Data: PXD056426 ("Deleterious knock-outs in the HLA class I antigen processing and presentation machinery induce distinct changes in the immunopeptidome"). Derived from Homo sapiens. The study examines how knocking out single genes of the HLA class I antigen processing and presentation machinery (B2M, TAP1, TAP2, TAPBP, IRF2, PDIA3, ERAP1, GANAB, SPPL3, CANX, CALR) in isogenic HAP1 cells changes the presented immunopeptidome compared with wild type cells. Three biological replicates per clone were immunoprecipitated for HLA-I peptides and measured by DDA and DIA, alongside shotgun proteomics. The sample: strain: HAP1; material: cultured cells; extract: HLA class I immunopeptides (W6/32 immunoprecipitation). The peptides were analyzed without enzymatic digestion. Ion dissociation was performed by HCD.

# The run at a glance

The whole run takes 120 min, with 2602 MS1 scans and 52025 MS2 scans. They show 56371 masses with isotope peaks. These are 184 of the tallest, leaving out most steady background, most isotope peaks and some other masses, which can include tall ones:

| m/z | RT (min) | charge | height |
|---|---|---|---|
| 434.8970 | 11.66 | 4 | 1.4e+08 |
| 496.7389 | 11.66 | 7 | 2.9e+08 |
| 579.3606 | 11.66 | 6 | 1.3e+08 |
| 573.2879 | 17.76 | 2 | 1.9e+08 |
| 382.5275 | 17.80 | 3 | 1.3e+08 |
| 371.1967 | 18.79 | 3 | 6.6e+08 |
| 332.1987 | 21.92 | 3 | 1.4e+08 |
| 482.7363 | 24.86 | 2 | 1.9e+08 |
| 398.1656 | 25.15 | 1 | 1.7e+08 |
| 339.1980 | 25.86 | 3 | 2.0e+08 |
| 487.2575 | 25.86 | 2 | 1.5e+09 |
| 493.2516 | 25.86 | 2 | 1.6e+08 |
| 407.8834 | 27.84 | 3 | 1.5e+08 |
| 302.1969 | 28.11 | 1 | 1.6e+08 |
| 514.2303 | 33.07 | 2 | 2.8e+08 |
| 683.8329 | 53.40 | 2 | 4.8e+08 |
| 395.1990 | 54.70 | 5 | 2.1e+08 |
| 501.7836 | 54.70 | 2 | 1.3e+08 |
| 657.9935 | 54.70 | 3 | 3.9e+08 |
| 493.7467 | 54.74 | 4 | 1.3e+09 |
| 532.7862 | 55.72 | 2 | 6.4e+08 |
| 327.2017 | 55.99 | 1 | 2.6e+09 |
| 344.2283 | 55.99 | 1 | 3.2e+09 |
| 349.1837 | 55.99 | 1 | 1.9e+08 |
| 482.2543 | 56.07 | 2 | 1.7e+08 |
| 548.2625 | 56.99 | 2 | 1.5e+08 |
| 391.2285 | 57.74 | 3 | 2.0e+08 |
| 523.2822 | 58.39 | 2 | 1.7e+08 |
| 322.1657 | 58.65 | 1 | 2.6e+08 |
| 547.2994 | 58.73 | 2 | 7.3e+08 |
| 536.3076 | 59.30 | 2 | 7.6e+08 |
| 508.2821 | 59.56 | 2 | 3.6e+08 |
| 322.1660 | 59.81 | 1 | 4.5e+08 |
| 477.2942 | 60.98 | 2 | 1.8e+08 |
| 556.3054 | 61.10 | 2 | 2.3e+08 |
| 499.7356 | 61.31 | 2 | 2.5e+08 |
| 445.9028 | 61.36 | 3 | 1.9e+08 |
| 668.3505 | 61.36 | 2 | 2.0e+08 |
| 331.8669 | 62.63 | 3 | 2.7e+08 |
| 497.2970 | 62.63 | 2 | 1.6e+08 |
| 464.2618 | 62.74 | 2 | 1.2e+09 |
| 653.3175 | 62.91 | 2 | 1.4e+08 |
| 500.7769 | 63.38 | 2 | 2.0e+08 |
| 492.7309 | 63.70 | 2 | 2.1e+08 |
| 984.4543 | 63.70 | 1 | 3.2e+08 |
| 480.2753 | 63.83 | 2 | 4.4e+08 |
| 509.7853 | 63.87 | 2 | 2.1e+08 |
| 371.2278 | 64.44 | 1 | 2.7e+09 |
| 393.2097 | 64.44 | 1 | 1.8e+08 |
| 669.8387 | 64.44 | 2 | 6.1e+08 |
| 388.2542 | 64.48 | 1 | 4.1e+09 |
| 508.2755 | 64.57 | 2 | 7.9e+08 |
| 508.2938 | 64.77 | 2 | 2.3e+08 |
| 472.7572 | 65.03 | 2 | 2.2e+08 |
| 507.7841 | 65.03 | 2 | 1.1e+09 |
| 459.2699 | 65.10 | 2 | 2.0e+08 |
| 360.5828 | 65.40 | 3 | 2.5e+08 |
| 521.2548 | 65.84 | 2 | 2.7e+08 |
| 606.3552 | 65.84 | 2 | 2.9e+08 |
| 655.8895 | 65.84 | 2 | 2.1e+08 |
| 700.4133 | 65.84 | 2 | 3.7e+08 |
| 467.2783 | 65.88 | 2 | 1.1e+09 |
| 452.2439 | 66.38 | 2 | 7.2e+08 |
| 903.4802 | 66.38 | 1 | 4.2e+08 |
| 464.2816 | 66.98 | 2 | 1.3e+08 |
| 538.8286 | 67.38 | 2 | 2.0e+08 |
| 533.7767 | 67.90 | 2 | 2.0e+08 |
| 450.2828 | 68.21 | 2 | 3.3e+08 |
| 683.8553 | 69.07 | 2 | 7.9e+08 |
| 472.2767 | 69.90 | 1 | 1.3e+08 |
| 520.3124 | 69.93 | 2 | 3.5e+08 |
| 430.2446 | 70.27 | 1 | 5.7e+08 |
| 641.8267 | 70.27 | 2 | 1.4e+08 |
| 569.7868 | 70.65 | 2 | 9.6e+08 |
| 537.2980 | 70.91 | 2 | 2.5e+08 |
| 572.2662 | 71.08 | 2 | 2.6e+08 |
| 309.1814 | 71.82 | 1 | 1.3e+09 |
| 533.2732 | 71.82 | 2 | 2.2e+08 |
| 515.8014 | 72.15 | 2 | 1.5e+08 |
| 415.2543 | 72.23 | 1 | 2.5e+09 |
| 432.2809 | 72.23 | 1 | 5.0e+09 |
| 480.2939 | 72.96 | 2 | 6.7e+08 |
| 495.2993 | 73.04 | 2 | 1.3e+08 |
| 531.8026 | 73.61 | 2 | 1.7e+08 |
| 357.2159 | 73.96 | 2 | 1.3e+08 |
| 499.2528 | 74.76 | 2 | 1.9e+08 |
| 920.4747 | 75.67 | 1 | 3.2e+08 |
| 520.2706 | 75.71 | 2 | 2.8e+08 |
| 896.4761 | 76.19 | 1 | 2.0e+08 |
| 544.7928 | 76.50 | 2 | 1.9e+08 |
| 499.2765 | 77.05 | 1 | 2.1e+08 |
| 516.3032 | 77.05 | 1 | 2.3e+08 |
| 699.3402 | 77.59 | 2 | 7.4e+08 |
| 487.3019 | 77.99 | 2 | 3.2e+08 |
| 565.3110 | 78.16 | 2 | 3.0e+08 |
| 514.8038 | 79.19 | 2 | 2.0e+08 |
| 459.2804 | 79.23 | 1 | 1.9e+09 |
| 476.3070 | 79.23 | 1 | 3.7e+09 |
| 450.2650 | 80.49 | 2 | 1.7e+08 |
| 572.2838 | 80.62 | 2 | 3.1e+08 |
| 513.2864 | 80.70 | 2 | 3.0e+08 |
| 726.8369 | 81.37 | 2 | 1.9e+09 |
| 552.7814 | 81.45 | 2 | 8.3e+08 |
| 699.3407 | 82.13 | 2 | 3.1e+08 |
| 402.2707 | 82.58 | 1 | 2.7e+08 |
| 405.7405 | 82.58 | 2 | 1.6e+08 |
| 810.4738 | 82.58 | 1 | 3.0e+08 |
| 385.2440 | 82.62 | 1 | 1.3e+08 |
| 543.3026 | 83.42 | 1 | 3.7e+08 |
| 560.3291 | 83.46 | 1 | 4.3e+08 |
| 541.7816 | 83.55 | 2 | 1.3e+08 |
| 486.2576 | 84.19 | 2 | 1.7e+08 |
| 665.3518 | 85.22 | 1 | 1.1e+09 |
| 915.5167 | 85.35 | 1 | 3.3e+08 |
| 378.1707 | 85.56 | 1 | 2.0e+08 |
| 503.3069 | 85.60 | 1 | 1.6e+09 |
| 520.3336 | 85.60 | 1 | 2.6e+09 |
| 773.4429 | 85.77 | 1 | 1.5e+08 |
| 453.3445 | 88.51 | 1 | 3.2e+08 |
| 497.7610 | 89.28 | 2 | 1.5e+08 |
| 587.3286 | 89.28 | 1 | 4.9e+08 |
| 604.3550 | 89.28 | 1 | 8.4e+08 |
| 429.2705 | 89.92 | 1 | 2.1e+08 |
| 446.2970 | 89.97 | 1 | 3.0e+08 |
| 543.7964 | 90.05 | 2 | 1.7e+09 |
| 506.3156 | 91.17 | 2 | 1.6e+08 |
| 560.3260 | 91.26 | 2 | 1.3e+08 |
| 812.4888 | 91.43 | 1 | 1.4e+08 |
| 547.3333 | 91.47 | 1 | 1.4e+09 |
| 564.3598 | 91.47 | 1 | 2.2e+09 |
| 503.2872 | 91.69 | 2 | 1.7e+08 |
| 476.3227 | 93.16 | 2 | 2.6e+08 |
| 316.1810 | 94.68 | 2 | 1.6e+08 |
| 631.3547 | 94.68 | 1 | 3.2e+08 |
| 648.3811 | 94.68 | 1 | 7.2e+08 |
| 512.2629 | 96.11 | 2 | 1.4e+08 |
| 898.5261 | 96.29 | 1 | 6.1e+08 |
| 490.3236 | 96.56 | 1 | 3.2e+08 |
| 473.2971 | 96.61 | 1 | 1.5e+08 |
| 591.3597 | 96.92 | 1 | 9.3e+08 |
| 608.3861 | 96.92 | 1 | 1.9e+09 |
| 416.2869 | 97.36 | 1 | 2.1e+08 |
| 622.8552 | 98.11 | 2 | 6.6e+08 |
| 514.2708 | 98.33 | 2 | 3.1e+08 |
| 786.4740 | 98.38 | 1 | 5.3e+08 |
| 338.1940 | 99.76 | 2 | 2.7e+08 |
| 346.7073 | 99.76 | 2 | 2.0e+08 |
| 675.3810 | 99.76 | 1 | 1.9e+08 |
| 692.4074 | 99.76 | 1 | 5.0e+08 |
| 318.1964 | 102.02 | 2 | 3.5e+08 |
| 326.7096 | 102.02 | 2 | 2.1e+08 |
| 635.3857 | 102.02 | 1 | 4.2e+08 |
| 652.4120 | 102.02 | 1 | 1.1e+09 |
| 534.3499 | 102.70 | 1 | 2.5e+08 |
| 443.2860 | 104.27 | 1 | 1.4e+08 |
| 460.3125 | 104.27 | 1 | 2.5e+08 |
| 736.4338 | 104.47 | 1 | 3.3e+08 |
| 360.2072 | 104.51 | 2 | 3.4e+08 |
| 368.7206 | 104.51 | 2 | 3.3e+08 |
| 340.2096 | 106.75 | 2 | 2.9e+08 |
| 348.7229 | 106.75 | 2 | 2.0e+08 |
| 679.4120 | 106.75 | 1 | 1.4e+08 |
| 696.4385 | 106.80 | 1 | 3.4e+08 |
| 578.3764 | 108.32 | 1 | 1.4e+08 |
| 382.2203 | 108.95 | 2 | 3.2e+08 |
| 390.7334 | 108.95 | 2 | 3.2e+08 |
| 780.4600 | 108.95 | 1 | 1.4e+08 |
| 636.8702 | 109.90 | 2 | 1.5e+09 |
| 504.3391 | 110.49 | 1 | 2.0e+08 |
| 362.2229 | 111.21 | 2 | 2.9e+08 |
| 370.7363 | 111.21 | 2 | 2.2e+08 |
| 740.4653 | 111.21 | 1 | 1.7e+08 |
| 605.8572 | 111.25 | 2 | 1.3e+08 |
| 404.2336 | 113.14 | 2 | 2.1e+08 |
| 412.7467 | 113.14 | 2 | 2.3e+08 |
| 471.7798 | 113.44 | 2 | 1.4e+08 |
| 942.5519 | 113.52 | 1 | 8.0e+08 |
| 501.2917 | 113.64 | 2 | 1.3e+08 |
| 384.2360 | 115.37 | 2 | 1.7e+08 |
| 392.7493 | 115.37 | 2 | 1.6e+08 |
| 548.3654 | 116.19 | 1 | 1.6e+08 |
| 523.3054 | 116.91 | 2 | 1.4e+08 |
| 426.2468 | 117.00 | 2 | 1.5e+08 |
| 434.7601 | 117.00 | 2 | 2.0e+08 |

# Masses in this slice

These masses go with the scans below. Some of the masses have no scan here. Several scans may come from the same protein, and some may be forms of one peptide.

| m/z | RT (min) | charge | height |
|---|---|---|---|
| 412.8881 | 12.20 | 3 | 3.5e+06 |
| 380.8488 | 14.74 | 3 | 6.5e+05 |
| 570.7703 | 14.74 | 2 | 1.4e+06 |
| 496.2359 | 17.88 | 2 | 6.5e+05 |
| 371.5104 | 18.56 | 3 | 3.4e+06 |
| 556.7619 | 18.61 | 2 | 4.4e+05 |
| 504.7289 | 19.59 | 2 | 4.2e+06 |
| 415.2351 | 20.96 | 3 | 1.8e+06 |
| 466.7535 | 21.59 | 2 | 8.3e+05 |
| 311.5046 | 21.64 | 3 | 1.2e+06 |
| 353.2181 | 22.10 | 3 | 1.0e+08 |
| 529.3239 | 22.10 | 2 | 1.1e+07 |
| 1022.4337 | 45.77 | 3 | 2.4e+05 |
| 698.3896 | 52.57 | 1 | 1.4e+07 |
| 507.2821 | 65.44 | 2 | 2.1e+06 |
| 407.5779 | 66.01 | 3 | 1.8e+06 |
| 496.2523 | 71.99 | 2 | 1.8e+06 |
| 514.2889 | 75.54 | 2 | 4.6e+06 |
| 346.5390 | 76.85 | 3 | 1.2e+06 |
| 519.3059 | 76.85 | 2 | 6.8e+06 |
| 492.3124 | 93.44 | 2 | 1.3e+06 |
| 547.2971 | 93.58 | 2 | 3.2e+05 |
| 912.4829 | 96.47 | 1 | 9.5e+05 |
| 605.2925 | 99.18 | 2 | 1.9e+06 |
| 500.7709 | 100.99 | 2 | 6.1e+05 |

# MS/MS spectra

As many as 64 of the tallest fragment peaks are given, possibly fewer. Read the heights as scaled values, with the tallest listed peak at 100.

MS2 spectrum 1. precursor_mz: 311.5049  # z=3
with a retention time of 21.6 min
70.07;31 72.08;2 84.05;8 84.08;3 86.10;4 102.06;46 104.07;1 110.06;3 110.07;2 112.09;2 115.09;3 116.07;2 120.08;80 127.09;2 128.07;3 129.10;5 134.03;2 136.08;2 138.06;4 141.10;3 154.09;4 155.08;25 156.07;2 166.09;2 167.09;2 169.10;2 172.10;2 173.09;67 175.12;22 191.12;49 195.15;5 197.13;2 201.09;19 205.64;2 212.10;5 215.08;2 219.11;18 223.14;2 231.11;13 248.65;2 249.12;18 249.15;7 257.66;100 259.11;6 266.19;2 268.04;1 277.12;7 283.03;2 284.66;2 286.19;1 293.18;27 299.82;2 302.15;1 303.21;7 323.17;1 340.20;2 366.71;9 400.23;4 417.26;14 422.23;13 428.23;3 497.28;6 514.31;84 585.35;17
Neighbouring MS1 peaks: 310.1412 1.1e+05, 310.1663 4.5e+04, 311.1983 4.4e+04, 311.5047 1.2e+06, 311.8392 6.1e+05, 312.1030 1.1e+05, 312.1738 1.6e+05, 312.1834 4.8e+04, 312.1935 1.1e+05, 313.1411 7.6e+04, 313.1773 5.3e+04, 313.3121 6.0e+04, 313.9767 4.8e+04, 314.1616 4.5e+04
Top candidate: AEFAPNKR, firm
Protein: Non-POU domain-containing octamer-binding protein (NONO, Q15233)
Fragment annotation:
175.12	y(1)
303.21	y(2)
417.26	y(3)
514.31	y(4)
257.66	y(4)++
585.35	y(5)
293.18	y(5)++
366.71	y(6)++
201.09	b(2)
286.19	y(2)-NH3
400.23	y(3)-NH3
497.28	y(4)-NH3
249.15	y(4)-NH3++
284.66	y(5)-NH3++
422.23	y(7)-H2O++
173.09	a(2)
141.10	internal AP-CO
169.10	internal AP
191.12	internal FA-CO
212.10	internal PN
219.11	internal FA
249.12	internal EF-CO
259.11	internal EF-H2O
277.12	internal EF
340.20	internal PNK
70.07	Imm-P
84.05	Imm-E-H2O
84.08	Imm-K-NH3
102.06	Imm-E
112.09	Imm-R-NH3
120.08	Imm-F

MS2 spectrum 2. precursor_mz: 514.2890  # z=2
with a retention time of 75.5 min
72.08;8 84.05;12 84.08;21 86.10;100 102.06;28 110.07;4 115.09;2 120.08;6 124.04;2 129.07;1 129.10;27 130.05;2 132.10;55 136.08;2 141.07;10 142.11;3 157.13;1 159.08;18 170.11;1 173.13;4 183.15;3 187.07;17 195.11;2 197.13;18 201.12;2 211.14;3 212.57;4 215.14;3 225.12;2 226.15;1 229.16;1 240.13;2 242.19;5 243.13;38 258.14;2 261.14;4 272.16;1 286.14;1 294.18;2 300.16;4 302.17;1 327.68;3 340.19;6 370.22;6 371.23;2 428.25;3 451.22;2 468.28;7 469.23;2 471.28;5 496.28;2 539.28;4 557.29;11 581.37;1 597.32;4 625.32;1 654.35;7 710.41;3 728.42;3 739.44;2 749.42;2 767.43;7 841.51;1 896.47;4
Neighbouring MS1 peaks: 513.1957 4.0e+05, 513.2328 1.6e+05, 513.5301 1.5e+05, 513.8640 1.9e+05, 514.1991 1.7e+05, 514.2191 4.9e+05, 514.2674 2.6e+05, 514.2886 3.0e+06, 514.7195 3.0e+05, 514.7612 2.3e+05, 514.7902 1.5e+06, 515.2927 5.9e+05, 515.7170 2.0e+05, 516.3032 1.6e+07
Top candidate: GEIKEPLEI, firm
Protein: Intermembrane lipid transfer protein VPS13C (VPS13C, Q709C8)
Fragment annotation:
132.10	y(1)
261.14	y(2)
471.28	y(4)
728.42	y(6)
841.51	y(7)
187.07	b(2)
300.16	b(3)
428.25	b(4)
557.29	b(5)
654.35	b(6)
327.68	b(6)++
767.43	b(7)
896.47	b(8)
243.13	y(2)-H2O
710.41	y(6)-H2O
539.28	b(5)-H2O
749.42	b(7)-H2O
159.08	a(2)
272.16	a(3)
739.44	a(7)
183.15	internal PL-CO
211.14	internal PL
240.13	internal KE-H2O
242.19	internal IK
258.14	internal KE
340.19	internal EPL
371.23	internal EIK
468.28	internal IKEP
469.23	internal EPLE
84.05	Imm-E-H2O
84.08	Imm-K-NH3
86.10	Imm-L/I
102.06	Imm-E

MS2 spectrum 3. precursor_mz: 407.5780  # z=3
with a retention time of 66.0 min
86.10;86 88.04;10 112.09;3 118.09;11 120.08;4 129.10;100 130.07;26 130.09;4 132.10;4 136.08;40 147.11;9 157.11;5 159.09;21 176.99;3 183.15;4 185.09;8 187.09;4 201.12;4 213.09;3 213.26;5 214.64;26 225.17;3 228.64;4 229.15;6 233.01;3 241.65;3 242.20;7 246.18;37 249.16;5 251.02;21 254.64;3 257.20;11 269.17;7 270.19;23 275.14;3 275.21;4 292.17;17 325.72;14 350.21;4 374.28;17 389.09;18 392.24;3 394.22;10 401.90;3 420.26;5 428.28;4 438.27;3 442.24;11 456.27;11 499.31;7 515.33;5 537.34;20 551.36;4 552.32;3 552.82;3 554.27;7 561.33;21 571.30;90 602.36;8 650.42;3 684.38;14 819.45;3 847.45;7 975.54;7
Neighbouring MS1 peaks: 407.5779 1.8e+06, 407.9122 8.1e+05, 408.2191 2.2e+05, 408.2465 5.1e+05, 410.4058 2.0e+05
Top candidate: RLWDLYKKV, firm
Protein: Cryptochrome-2 (CRY2, Q49AN0)
Fragment annotation:
118.09	y(1)
246.18	y(2)
374.28	y(3)
537.34	y(4)
269.17	y(4)++
650.42	y(5)
325.72	y(5)++
270.19	b(2)
456.27	b(3)
228.64	b(3)++
571.30	b(4)
684.38	b(5)
847.45	b(6)
975.54	b(7)
552.32	b(8)++
229.15	y(2)-NH3
554.27	b(4)-NH3
242.20	a(2)
428.28	a(3)
819.45	a(6)
401.90	p-NH3+++
257.20	internal KK
292.17	internal YK
420.26	internal YKK
86.10	Imm-L/I
88.04	Imm-D
112.09	Imm-R-NH3
136.08	Imm-Y
159.09	Imm-W
552.82	b(8)++ isotope

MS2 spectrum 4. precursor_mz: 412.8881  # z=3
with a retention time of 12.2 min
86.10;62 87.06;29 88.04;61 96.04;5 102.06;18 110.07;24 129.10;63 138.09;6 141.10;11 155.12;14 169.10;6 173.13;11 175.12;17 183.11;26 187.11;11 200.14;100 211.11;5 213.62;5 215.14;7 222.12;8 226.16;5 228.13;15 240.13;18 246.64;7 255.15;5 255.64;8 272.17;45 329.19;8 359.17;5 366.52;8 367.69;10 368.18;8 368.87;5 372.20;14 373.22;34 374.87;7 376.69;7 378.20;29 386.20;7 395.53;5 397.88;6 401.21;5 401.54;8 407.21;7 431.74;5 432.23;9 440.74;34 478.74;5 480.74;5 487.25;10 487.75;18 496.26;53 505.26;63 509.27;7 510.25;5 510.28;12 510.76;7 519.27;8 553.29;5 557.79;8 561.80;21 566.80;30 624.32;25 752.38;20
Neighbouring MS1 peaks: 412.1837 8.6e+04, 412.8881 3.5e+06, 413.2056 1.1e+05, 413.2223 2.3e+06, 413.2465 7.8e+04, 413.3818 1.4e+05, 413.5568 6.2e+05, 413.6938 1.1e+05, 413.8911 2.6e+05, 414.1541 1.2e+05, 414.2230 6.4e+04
Top candidate: NLEKQNHTPR, firm
Protein: Non-POU domain-containing octamer-binding protein (NONO, Q15233)
Fragment annotation:
175.12	y(1)
272.17	y(2)
373.22	y(3)
510.28	y(4)
255.64	y(4)++
624.32	y(5)
752.38	y(6)
376.69	y(6)++
440.74	y(7)++
505.26	y(8)++
561.80	y(9)++
374.87	y(9)+++
228.13	b(2)
255.15	y(2)-NH3
246.64	y(4)-H2O++
367.69	y(6)-H2O++
368.18	y(6)-NH3++
431.74	y(7)-H2O++
432.23	y(7)-NH3++
496.26	y(8)-H2O++
553.29	y(9)-NH3++
211.11	b(2)-NH3
87.06	a(1)
200.14	a(2)
407.21	p-NH3+++
386.20	internal EKQ
86.10	Imm-L/I
102.06	Imm-E
110.07	Imm-H

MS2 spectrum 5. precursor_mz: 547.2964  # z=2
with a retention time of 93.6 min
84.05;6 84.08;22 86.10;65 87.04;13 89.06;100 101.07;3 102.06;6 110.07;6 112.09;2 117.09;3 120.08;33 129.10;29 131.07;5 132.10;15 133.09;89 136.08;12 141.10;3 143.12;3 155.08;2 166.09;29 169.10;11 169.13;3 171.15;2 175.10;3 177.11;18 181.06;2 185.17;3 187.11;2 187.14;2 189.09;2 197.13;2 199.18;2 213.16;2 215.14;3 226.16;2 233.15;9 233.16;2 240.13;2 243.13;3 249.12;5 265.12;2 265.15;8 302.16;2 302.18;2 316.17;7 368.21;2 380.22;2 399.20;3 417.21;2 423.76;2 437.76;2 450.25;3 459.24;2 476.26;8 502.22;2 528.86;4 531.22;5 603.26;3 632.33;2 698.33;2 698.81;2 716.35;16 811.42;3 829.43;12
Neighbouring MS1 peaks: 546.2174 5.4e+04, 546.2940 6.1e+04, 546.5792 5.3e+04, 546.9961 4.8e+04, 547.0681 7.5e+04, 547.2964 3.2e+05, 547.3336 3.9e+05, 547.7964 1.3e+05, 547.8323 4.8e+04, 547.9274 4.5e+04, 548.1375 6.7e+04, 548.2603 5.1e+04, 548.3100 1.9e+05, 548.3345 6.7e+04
Top candidate: KEEDTILVF, good
Protein: Intermembrane lipid transfer protein VPS13C (VPS13C, Q709C8)
Fragment annotation:
166.09	y(1)
265.15	y(2)
502.22	b(4)
603.26	b(5)
716.35	b(6)
829.43	b(7)
240.13	b(2)-H2O
698.33	b(6)-H2O
811.42	b(7)-H2O
84.05	Imm-E-H2O
84.08	Imm-K-NH3
86.10	Imm-L/I
102.06	Imm-E
120.08	Imm-F

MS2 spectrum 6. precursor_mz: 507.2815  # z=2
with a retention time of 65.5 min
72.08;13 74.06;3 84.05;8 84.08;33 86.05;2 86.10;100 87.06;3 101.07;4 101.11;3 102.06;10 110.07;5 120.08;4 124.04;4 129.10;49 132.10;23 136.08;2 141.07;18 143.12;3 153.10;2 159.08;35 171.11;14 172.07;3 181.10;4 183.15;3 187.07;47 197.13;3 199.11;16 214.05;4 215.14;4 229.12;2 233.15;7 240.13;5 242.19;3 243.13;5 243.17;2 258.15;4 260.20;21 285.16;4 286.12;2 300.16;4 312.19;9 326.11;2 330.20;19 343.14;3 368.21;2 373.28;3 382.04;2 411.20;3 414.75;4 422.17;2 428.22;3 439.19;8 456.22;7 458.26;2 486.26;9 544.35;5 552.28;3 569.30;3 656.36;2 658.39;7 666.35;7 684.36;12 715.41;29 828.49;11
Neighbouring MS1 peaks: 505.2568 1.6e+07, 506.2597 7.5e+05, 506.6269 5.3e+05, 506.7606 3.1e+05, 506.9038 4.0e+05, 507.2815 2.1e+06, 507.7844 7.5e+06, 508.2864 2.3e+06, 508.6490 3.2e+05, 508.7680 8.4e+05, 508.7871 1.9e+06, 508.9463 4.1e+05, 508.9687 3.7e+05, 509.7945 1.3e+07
Top candidate: KEEVPTPTL, firm
Protein: DENN domain-containing protein 1A (DENND1A, Q8TEH3)
Fragment annotation:
132.10	y(1)
233.15	y(2)
330.20	y(3)
258.15	b(2)
486.26	b(4)
684.36	b(6)
215.14	y(2)-H2O
312.19	y(3)-H2O
240.13	b(2)-H2O
666.35	b(6)-H2O
101.11	a(1)
458.26	a(4)
656.36	a(6)
72.08	Imm-V
74.06	Imm-T
84.05	Imm-E-H2O
84.08	Imm-K-NH3
86.10	Imm-L/I
102.06	Imm-E
Further peaks fit a co-eluting peptide: GELGNGNIKL (2+), giving b(2) 187.07, y(2) 260.20, b(3) 300.16, y(3) 373.28, y(5) 544.35, y(6) 658.39, y(7) 715.41, y(8) 828.49

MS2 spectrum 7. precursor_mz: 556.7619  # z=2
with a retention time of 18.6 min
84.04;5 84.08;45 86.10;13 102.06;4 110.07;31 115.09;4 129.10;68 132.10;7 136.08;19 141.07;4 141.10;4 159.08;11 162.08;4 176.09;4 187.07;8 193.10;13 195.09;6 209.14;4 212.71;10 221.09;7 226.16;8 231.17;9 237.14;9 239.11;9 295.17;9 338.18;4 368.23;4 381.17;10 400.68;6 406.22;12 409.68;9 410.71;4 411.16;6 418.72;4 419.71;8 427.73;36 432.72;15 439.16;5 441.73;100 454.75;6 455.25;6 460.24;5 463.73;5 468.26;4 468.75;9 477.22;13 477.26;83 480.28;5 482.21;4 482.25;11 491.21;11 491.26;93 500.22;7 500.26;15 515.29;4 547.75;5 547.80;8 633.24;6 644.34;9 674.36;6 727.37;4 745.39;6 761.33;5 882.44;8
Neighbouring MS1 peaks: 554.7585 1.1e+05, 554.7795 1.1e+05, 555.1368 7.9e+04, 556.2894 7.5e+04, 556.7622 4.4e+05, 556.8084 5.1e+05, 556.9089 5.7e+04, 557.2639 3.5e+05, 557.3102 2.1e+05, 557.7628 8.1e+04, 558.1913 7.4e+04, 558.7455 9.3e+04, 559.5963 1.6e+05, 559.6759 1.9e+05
Top candidate: GEDHGHKGYL, firm
Protein: Bleomycin hydrolase (BLMH, Q13867)
Fragment annotation:
132.10	y(1)
295.17	y(2)
480.28	y(4)
674.36	y(6)
406.22	y(7)++
463.73	y(8)++
187.07	b(2)
439.16	b(4)
633.24	b(6)
761.33	b(7)
381.17	b(7)++
409.68	b(8)++
491.21	b(9)++
400.68	b(8)-H2O++
482.21	b(9)-H2O++
159.08	a(2)
411.16	a(4)
547.75	p-H2O++
460.24	internal HGHK
84.04	Imm-E-H2O
84.08	Imm-K-NH3
86.10	Imm-L/I
102.06	Imm-E
110.07	Imm-H
136.08	Imm-Y

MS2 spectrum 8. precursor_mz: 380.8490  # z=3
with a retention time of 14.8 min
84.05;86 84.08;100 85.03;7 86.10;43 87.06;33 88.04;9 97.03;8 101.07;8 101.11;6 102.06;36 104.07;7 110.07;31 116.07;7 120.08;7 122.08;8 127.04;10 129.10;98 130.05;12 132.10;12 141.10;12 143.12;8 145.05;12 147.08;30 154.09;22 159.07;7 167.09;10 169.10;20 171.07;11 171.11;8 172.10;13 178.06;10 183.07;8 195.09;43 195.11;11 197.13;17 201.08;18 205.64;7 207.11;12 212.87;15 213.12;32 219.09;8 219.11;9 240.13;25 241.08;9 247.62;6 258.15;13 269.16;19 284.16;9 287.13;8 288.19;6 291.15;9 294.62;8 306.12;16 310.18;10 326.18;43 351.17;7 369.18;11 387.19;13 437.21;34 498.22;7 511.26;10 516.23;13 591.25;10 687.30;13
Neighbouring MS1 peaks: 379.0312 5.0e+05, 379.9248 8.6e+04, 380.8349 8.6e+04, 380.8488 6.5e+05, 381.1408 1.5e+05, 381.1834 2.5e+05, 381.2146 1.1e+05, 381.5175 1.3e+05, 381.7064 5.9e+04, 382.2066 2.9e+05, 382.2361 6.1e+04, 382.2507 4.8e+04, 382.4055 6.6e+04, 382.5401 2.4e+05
Top candidate: KEEENGQGHL, firm
Protein: Phosphorylated adapter RNA export protein (PHAX, Q9H814)
Fragment annotation:
132.10	y(1)
269.16	y(2)
326.18	y(3)
511.26	y(5)
258.15	b(2)
387.19	b(3)
516.23	b(4)
687.30	b(6)
437.21	y(4)-NH3
219.11	y(4)-NH3++
247.62	y(5)-NH3++
240.13	b(2)-H2O
369.18	b(3)-H2O
498.22	b(4)-H2O
101.11	a(1)
84.05	Imm-E-H2O
84.08	Imm-K-NH3
86.10	Imm-L/I
87.06	Imm-N
101.07	Imm-Q
102.06	Imm-E
110.07	Imm-H

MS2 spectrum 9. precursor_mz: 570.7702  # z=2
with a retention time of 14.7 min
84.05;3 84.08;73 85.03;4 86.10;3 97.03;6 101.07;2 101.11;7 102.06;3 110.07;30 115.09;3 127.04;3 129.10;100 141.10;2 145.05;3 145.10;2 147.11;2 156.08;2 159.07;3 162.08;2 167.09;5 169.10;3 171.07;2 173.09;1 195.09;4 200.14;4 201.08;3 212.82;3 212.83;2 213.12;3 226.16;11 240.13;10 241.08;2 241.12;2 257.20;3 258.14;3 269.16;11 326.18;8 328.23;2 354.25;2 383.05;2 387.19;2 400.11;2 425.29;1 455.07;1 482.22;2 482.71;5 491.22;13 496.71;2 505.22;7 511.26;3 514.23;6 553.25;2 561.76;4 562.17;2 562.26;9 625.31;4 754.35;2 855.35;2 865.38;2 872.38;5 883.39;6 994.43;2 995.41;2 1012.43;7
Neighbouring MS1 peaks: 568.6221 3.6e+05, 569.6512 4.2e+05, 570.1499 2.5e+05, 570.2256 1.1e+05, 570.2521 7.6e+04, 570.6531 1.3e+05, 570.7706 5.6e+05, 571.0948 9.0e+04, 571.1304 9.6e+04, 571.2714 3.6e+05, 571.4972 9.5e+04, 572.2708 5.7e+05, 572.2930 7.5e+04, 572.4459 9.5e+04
The same neutral mass as scan 8, at another charge and at about the same time. Recurring here: scan 8's b(2), b(3), y(2), y(3) and y(5).
Top candidate: KEEENGQGHL, firm
Protein: Phosphorylated adapter RNA export protein (PHAX, Q9H814)
Fragment annotation:
269.16	y(2)
326.18	y(3)
511.26	y(5)
625.31	y(6)
754.35	y(7)
883.39	y(8)
1012.43	y(9)
258.14	b(2)
387.19	b(3)
872.38	b(8)
505.22	b(9)++
865.38	y(8)-H2O
994.43	y(9)-H2O
995.41	y(9)-NH3
240.13	b(2)-H2O
241.12	b(2)-NH3
855.35	b(8)-NH3
496.71	b(9)-NH3++
101.11	a(1)
561.76	p-H2O++
562.26	p-NH3++
84.05	Imm-E-H2O
84.08	Imm-K-NH3
86.10	Imm-L/I
101.07	Imm-Q
102.06	Imm-E
110.07	Imm-H

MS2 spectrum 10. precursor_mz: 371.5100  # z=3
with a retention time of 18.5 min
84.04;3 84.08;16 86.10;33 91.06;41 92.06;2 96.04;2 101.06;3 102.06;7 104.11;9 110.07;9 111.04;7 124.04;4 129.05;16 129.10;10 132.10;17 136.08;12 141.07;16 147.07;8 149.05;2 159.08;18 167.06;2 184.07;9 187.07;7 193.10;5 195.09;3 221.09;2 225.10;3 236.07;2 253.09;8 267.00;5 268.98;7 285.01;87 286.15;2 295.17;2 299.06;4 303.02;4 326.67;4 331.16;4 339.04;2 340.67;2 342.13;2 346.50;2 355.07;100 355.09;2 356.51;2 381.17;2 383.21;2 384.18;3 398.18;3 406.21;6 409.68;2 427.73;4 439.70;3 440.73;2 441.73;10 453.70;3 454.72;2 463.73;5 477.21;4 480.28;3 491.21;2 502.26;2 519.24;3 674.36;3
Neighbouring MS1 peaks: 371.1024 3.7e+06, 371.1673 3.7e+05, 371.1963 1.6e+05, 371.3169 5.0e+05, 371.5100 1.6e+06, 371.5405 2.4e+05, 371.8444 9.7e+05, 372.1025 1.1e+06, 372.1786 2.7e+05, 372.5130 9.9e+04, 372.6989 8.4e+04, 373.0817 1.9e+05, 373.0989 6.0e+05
Same neutral mass as scan 7, at another charge and at about the same time. Recurring here: scan 7's b(8)++, b(9)++, y(1), y(2), y(4), y(6), y(7)++ and y(8)++.
Top candidate: GEDHGHKGYL, firm
Protein: Bleomycin hydrolase (BLMH, Q13867)
Fragment annotation:
132.10	y(1)
295.17	y(2)
480.28	y(4)
674.36	y(6)
406.21	y(7)++
463.73	y(8)++
187.07	b(2)
381.17	b(7)++
409.68	b(8)++
491.21	b(9)++
454.72	y(8)-H2O++
519.24	y(9)-H2O++
159.08	a(2)
84.04	Imm-E-H2O
84.08	Imm-K-NH3
86.10	Imm-L/I
102.06	Imm-E
110.07	Imm-H
136.08	Imm-Y

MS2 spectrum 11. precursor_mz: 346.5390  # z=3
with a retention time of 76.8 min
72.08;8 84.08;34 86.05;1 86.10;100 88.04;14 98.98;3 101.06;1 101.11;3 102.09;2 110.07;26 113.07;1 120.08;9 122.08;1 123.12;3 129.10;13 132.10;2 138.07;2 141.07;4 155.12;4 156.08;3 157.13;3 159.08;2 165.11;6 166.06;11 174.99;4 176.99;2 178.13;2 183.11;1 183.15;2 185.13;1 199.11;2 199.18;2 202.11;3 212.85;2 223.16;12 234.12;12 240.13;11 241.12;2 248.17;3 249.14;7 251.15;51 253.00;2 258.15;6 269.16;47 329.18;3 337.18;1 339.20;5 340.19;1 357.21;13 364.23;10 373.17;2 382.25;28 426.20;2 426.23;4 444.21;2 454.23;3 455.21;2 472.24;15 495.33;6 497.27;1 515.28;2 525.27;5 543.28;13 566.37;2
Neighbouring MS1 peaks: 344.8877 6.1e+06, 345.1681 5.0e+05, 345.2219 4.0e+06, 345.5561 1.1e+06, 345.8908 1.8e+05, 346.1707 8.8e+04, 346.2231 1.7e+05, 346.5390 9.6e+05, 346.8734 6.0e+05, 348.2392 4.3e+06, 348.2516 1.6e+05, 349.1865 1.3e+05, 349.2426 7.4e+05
Top candidate: KEVDALLHL, firm
Protein: Kinesin-like protein KIFC1 (KIFC1, Q9BW19)
Fragment annotation:
132.10	y(1)
269.16	y(2)
382.25	y(3)
495.33	y(4)
248.17	y(4)++
566.37	y(5)
258.15	b(2)
357.21	b(3)
472.24	b(4)
543.28	b(5)
251.15	y(2)-H2O
364.23	y(3)-H2O
240.13	b(2)-H2O
241.12	b(2)-NH3
339.20	b(3)-H2O
340.19	b(3)-NH3
454.23	b(4)-H2O
455.21	b(4)-NH3
525.27	b(5)-H2O
101.11	a(1)
515.28	a(5)
157.13	internal AL-CO
185.13	internal AL
72.08	Imm-V
84.08	Imm-K-NH3
86.10	Imm-L/I
88.04	Imm-D
110.07	Imm-H

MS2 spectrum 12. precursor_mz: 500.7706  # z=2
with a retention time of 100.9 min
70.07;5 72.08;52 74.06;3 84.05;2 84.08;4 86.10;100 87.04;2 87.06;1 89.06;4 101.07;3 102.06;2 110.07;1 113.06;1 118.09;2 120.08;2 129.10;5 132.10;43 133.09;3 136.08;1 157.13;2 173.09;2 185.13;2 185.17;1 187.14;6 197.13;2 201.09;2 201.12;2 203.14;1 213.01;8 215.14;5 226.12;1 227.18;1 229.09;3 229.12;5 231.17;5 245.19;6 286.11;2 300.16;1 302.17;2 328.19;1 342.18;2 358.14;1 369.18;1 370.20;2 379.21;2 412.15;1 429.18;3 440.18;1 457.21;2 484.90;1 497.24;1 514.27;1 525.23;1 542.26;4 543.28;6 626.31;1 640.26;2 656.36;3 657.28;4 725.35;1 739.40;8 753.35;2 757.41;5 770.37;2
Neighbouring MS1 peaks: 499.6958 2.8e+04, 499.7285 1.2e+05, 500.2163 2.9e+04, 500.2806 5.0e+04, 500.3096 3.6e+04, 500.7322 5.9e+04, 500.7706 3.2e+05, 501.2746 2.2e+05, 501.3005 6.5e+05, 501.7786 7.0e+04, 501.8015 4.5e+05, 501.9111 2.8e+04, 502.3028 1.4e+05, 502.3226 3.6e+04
Top candidate: AENNIDLVL, firm
Protein: Lipid scramblase CLPTM1L (CLPTM1L, Q96KA5)
Fragment annotation:
132.10	y(1)
231.17	y(2)
201.09	b(2)
429.18	b(4)
542.26	b(5)
657.28	b(6)
770.37	b(7)
412.15	b(4)-NH3
525.23	b(5)-NH3
640.26	b(6)-NH3
753.35	b(7)-NH3
173.09	a(2)
514.27	a(5)
201.12	internal ID-CO
229.09	internal NN
229.12	internal ID
328.19	internal DLV
342.18	internal NNI
358.14	internal ENN
457.21	internal NNID
72.08	Imm-V
84.05	Imm-E-H2O
86.10	Imm-L/I
87.06	Imm-N
102.06	Imm-E

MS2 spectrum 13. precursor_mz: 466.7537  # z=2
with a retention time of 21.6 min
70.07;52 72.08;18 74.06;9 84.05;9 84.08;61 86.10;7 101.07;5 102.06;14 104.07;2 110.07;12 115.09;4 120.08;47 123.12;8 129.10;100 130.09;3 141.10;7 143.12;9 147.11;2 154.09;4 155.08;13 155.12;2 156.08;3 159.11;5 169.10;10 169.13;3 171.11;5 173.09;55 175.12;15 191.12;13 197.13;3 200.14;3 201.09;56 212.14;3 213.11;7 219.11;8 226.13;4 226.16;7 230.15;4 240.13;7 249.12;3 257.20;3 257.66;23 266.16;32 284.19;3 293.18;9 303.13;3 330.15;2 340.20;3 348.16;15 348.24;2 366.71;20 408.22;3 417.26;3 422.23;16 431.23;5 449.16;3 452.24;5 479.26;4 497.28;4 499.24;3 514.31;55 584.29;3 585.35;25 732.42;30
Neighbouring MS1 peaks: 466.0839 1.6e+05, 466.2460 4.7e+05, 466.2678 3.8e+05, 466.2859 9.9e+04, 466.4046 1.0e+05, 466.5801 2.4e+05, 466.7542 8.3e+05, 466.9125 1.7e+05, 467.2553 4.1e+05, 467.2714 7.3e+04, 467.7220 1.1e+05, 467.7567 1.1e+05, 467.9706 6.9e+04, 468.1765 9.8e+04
Same neutral mass as scan 1, at another charge and at about the same time. Recurring here: scan 1's b(2), y(1), y(3), y(4), y(4)++, y(5), y(5)++ and y(6)++.
Top candidate: AEFAPNKR, firm
Protein: Non-POU domain-containing octamer-binding protein (NONO, Q15233)
Fragment annotation:
175.12	y(1)
417.26	y(3)
514.31	y(4)
257.66	y(4)++
585.35	y(5)
293.18	y(5)++
732.42	y(6)
366.71	y(6)++
431.23	y(7)++
201.09	b(2)
348.16	b(3)
497.28	y(4)-NH3
422.23	y(7)-H2O++
330.15	b(3)-H2O
173.09	a(2)
141.10	internal AP-CO
169.10	internal AP
191.12	internal FA-CO
219.11	internal FA
340.20	internal PNK
70.07	Imm-P
84.05	Imm-E-H2O
84.08	Imm-K-NH3
102.06	Imm-E
120.08	Imm-F

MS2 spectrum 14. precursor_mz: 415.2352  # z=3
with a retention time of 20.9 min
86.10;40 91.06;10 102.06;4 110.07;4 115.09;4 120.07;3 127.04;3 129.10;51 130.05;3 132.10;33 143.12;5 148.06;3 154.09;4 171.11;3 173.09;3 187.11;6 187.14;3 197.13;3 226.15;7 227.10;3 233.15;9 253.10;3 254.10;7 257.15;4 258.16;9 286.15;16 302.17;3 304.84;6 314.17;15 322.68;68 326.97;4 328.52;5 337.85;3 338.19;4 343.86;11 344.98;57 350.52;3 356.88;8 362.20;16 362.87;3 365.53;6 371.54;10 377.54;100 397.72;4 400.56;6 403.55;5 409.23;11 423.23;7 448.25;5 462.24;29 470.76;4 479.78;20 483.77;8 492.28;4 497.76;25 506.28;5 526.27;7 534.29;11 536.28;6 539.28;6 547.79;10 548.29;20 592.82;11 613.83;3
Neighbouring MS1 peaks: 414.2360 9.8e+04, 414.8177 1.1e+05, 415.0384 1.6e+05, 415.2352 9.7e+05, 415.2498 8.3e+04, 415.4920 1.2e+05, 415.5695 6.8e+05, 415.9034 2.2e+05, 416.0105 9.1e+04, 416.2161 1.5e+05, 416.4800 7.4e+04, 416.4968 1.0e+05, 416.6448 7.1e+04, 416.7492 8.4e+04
Top candidate: REARARAEATL, good
Protein: Eukaryotic translation initiation factor 5B (EIF5B, O60841)
Fragment annotation:
132.10	y(1)
233.15	y(2)
479.78	y(9)++
286.15	b(2)
257.15	b(4)++
470.76	b(8)++
506.28	b(9)++
362.20	b(6)-NH3++
397.72	b(7)-NH3++
462.24	b(8)-NH3++
497.76	b(9)-NH3++
547.79	b(10)-H2O++
548.29	b(10)-NH3++
258.16	a(2)
409.23	p-H2O+++
86.10	Imm-L/I
102.06	Imm-E

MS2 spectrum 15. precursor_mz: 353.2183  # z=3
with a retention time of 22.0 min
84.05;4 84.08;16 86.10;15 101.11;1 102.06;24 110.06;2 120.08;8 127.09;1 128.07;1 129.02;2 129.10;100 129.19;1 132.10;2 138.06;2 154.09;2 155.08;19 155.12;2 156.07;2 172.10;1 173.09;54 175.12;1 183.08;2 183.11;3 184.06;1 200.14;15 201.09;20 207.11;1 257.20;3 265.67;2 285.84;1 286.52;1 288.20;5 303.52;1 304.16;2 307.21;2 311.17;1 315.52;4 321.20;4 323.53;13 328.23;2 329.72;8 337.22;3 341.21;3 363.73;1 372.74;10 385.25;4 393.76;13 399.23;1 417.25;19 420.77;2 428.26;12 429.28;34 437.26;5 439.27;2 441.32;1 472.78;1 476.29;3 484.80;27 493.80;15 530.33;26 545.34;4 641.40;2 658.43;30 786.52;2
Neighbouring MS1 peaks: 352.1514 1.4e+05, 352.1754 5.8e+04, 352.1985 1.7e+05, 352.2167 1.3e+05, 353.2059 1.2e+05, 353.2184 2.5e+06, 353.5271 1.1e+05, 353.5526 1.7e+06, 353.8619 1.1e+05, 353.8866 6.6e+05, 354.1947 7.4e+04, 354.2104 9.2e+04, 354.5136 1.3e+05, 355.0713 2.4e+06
Top candidate: AEAKKIERL, firm
Protein: Probable U3 small nucleolar RNA-associated protein 11 (UTP11, Q9Y3A2)
Fragment annotation:
132.10	y(1)
288.20	y(2)
417.25	y(3)
530.33	y(4)
265.67	y(4)++
658.43	y(5)
329.72	y(5)++
786.52	y(6)
393.76	y(6)++
429.28	y(7)++
286.52	y(7)+++
493.80	y(8)++
201.09	b(2)
641.40	b(6)
321.20	b(6)++
399.23	y(3)-H2O
385.25	y(6)-NH3++
420.77	y(7)-NH3++
484.80	y(8)-H2O++
183.08	b(2)-H2O
173.09	a(2)
200.14	internal AK
257.20	internal KK
328.23	internal AKK
441.32	internal AKKI
84.05	Imm-E-H2O
84.08	Imm-K-NH3
86.10	Imm-L/I
101.11	Imm-K
102.06	Imm-E

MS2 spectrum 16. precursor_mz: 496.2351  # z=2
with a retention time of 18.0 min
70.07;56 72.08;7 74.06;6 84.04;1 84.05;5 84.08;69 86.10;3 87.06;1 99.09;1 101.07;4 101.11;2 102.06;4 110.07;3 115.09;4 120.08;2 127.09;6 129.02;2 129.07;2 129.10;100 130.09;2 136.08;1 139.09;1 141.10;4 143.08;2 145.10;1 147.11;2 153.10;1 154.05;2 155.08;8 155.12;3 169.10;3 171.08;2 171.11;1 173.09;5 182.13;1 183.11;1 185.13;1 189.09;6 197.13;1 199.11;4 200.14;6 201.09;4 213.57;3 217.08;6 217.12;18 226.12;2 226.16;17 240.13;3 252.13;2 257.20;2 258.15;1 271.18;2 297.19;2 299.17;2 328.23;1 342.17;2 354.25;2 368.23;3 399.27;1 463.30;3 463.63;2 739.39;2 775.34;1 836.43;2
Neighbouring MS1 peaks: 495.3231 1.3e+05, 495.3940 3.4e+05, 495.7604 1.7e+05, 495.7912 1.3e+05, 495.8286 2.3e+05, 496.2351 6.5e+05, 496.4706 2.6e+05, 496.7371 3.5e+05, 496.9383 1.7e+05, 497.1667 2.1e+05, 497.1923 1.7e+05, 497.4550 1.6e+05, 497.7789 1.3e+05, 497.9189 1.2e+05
Top candidate: SEEKAETPT, speculative
Protein: Eukaryotic translation initiation factor 5B (EIF5B, O60841), if the peptide is right
Fragment annotation:
217.12	y(2)
217.08	b(2)
775.34	b(7)
102.06	y(1)-H2O
199.11	y(2)-H2O
189.09	a(2)
70.07	Imm-P
74.06	Imm-T
84.05	Imm-E-H2O
84.08	Imm-K-NH3
101.11	Imm-K

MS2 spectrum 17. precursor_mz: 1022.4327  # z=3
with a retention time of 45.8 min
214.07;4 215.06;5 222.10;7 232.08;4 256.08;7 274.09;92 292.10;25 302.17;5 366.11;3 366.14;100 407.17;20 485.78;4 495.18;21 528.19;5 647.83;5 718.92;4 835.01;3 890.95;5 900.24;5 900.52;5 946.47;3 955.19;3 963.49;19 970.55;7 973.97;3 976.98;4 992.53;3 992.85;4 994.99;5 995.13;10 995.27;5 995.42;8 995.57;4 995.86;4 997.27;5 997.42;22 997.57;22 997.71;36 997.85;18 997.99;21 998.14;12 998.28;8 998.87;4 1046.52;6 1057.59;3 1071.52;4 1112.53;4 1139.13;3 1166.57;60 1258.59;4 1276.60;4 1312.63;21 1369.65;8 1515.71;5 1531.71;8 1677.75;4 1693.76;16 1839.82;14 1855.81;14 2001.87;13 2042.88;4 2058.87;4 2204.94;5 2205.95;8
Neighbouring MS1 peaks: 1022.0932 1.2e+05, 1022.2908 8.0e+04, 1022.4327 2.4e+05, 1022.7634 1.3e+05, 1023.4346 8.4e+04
Top candidate: no peptide assigned

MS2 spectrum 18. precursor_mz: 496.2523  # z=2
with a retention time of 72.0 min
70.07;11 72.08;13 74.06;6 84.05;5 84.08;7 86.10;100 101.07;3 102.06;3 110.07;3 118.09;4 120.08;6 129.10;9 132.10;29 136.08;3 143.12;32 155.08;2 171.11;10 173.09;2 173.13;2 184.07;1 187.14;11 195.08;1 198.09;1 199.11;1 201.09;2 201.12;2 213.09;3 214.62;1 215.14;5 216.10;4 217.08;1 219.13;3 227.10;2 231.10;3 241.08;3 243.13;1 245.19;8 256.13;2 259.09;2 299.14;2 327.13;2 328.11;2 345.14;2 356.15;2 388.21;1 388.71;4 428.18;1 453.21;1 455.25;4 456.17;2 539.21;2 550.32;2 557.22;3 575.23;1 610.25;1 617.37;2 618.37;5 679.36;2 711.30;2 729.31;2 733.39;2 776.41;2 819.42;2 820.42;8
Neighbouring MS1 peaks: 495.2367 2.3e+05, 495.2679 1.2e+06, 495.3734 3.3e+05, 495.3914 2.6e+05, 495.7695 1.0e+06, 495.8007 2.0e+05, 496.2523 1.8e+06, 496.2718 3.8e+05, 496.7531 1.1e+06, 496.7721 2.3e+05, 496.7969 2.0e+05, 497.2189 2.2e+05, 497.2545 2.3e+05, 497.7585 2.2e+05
Top candidate: EESQTATLL, firm
Protein: Rab9 effector protein with kelch motifs (RABEPK, Q7Z6M1)
Fragment annotation:
132.10	y(1)
245.19	y(2)
259.09	b(2)
575.23	b(5)
241.08	b(2)-H2O
328.11	b(3)-H2O
456.17	b(4)-H2O
557.22	b(5)-H2O
729.31	b(7)-H2O
102.06	a(1)
231.10	a(2)
155.08	internal TA-H2O
173.09	internal TA
187.14	internal TL-CO
198.09	internal SQ-H2O
215.14	internal TL
216.10	internal SQ
217.08	internal ES
327.13	internal ESQ-H2O
345.14	internal ESQ
74.06	Imm-T
84.05	Imm-E-H2O
86.10	Imm-L/I
101.07	Imm-Q

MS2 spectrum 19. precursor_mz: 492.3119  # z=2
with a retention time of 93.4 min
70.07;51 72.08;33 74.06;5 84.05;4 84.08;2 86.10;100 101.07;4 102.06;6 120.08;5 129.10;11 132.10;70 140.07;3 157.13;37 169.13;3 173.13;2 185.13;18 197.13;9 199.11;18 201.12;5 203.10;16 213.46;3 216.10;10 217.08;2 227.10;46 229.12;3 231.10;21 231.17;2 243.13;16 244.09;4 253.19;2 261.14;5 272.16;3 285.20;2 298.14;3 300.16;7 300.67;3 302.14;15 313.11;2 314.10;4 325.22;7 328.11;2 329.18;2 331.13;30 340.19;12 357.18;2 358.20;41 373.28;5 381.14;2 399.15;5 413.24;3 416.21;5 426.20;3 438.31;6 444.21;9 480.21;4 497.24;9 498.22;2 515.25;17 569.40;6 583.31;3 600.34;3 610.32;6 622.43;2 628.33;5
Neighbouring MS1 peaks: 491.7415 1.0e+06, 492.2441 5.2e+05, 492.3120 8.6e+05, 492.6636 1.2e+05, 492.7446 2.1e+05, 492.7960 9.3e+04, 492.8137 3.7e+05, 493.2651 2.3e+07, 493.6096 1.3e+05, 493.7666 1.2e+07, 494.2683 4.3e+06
Top candidate: TEALPVKLI, good
Protein: Ribonucleoside-diphosphate reductase subunit M2 (RRM2, P31350)
Fragment annotation:
132.10	y(1)
373.28	y(3)
569.40	y(5)
285.20	y(5)++
231.10	b(2)
302.14	b(3)
74.06	a(1)
203.10	a(2)
157.13	internal AL-CO
169.13	internal PV-CO
185.13	internal AL
197.13	internal PV
325.22	internal PVK
438.31	internal LPVK
70.07	Imm-P
72.08	Imm-V
84.05	Imm-E-H2O
84.08	Imm-K-NH3
86.10	Imm-L/I
102.06	Imm-E

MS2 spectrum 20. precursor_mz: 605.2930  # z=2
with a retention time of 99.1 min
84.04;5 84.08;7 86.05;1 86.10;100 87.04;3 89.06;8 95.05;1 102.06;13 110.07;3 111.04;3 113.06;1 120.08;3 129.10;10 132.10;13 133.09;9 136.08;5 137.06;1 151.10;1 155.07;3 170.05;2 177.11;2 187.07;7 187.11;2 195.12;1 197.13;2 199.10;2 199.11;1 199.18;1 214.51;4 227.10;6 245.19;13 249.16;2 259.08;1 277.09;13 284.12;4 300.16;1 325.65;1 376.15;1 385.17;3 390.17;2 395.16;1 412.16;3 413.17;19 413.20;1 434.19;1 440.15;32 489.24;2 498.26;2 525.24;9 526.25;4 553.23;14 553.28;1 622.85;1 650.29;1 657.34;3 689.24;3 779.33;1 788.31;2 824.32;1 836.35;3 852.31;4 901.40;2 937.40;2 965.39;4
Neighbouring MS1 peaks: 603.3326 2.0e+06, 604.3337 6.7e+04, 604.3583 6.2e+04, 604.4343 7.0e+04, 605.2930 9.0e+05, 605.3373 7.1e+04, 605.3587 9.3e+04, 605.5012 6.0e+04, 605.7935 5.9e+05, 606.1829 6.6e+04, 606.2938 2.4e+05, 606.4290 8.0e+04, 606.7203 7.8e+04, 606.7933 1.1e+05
Top candidate: M(ox)EYIPEGEIL, firm
Protein: Serine-threonine kinase receptor-associated protein (STRAP, Q9Y3F4)
Fragment annotation:
132.10	y(1)
245.19	y(2)
657.34	y(6)
277.09	b(2)
440.15	b(3)
553.23	b(4)
650.29	b(5)
779.33	b(6)
836.35	b(7)
965.39	b(8)
259.08	b(2)-H2O
376.15	b(3)-CH4SO
489.24	b(4)-CH4SO
901.40	b(8)-CH4SO
412.16	a(3)
525.24	a(4)
937.40	a(8)
187.07	internal EG
199.11	internal PE-CO
227.10	internal PE
284.12	internal PEG
300.16	internal GEI
413.17	internal PEGE
526.25	internal PEGEI
84.04	Imm-E-H2O
86.10	Imm-L/I
102.06	Imm-E
136.08	Imm-Y

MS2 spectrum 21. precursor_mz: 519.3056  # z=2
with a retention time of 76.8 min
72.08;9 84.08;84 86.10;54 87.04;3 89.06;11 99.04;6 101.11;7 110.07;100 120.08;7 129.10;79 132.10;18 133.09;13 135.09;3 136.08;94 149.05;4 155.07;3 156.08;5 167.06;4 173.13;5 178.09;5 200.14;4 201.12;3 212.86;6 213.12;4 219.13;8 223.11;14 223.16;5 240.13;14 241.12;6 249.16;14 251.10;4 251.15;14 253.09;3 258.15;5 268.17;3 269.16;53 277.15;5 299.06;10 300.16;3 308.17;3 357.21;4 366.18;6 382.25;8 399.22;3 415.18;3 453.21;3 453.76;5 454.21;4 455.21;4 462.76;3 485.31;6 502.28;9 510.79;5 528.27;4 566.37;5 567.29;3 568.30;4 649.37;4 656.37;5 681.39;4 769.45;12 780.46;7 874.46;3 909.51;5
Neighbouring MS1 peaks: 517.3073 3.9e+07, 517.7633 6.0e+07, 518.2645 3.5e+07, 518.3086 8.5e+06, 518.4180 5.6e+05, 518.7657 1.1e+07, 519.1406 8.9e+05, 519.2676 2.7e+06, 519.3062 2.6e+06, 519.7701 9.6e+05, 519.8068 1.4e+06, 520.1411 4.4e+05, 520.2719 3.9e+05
Same neutral mass as scan 11, at another charge and at about the same time. The peaks in common include that scan's b(2), b(3), y(1), y(2), y(3) and y(5).
Top candidate: KEVDALLHL, firm
Protein: Kinesin-like protein KIFC1 (KIFC1, Q9BW19)
Fragment annotation:
132.10	y(1)
269.16	y(2)
382.25	y(3)
566.37	y(5)
681.39	y(6)
780.46	y(7)
909.51	y(8)
258.15	b(2)
357.21	b(3)
656.37	b(6)
769.45	b(7)
453.76	b(8)++
251.15	y(2)-H2O
240.13	b(2)-H2O
241.12	b(2)-NH3
455.21	b(4)-NH3
101.11	a(1)
510.79	p-NH3++
300.16	internal DAL
399.22	internal VDAL
415.18	internal EVDA
72.08	Imm-V
84.08	Imm-K-NH3
86.10	Imm-L/I
110.07	Imm-H

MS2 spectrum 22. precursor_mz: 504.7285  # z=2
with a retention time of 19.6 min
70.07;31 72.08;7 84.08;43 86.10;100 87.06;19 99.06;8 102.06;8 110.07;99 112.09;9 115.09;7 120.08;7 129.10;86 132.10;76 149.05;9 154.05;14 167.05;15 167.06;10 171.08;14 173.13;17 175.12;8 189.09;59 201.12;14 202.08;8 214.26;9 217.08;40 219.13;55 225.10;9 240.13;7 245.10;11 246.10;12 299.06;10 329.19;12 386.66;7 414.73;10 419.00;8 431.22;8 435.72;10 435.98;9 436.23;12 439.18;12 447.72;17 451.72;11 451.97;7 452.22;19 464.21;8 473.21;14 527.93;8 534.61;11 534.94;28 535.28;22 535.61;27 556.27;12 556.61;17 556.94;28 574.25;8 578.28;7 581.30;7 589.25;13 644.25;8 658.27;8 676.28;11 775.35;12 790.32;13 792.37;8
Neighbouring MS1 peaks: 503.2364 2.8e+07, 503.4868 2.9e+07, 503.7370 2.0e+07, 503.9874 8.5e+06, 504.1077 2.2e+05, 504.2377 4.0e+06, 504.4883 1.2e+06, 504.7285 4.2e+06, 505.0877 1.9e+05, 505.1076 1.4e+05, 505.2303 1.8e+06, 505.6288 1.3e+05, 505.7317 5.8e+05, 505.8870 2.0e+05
Top candidate: SEKEDSNSL, firm
Protein: Rab9 effector protein with kelch motifs (RABEPK, Q7Z6M1)
Fragment annotation:
132.10	y(1)
219.13	y(2)
792.37	y(7)
217.08	b(2)
589.25	b(5)
676.28	b(6)
790.32	b(7)
439.18	b(8)++
201.12	y(2)-H2O
775.35	y(7)-NH3
658.27	b(6)-H2O
386.66	b(7)-H2O++
189.09	a(2)
84.08	Imm-K-NH3
86.10	Imm-L/I
87.06	Imm-N
102.06	Imm-E

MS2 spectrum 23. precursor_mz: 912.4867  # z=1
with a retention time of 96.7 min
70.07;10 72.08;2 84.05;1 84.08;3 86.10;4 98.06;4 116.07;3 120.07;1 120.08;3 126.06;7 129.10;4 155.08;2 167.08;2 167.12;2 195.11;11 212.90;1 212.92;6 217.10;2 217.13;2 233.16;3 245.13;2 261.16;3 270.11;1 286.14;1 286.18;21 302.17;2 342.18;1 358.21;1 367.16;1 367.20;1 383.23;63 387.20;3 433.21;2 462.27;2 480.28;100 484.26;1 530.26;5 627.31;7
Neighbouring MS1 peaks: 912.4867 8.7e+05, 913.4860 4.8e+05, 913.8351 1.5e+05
Top candidate: FLGDPPPGL, fair
Protein: UPF0500 protein C1orf216 (C1orf216, Q8TAB5), if the peptide is right
Fragment annotation:
286.18	y(3)
383.23	y(4)
480.28	y(5)
261.16	b(2)
433.21	b(4)
530.26	b(5)
627.31	b(6)
233.16	a(2)
155.08	internal PG
167.12	internal PP-CO
195.11	internal PP
270.11	internal GDP
286.14	internal LGD
367.16	internal GDPP
70.07	Imm-P
86.10	Imm-L/I
120.08	Imm-F

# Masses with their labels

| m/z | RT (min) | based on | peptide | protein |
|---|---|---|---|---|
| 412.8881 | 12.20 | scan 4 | NLEKQNHTPR | NONO |
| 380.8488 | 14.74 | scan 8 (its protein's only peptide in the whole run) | KEEENGQGHL | PHAX (rests on one peptide) |
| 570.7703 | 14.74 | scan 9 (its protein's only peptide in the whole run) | KEEENGQGHL | PHAX (rests on one peptide) |
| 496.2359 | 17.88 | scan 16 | SEEKAETPT (only a guess) | EIF5B, if the peptide is right |
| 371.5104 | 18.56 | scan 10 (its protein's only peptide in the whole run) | GEDHGHKGYL | BLMH (rests on one peptide) |
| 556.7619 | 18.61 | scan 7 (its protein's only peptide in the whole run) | GEDHGHKGYL | BLMH (rests on one peptide) |
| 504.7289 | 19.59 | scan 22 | SEKEDSNSL | RABEPK |
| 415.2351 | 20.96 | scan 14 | REARARAEATL | EIF5B |
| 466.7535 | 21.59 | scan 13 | AEFAPNKR | NONO |
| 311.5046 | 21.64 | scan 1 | AEFAPNKR | NONO |
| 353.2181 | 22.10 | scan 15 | AEAKKIERL | UTP11 |
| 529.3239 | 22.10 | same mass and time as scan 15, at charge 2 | AEAKKIERL | UTP11 |
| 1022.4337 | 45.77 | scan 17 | unlabelled | - |
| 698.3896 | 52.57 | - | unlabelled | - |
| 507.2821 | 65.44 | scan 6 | KEEVPTPTL | DENND1A |
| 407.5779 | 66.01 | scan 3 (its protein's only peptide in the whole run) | RLWDLYKKV | CRY2 (rests on one peptide) |
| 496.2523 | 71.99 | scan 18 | EESQTATLL | RABEPK |
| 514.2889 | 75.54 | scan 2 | GEIKEPLEI | VPS13C |
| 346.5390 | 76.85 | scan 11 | KEVDALLHL | KIFC1 |
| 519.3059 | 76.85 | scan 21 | KEVDALLHL | KIFC1 |
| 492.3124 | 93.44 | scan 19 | TEALPVKLI | RRM2 |
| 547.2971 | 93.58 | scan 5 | KEEDTILVF | VPS13C |
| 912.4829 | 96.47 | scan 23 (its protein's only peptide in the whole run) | FLGDPPPGL (uncertain) | C1orf216, if the peptide is right (rests on one peptide) |
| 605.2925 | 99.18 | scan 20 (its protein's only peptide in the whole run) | M(ox)EYIPEGEIL | STRAP (rests on one peptide) |
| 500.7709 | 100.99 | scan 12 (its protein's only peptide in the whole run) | AENNIDLVL | CLPTM1L (rests on one peptide) |

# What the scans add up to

- Scans 1, 4 and 13: 2 peptides of Non-POU domain-containing octamer-binding protein (NONO, Q15233). These scans cover residues 8-17 and 461-468 of its 471 residues.
- Scans 2 and 5: 2 peptides of Intermembrane lipid transfer protein VPS13C (VPS13C, Q709C8). These scans cover residues 929-937 and 1389-1397 of its 3753 residues.
- Scans 18 and 22: 2 peptides of Rab9 effector protein with kelch motifs (RABEPK, Q7Z6M1). These scans cover residues 309-317 and 341-349 of its 372 residues.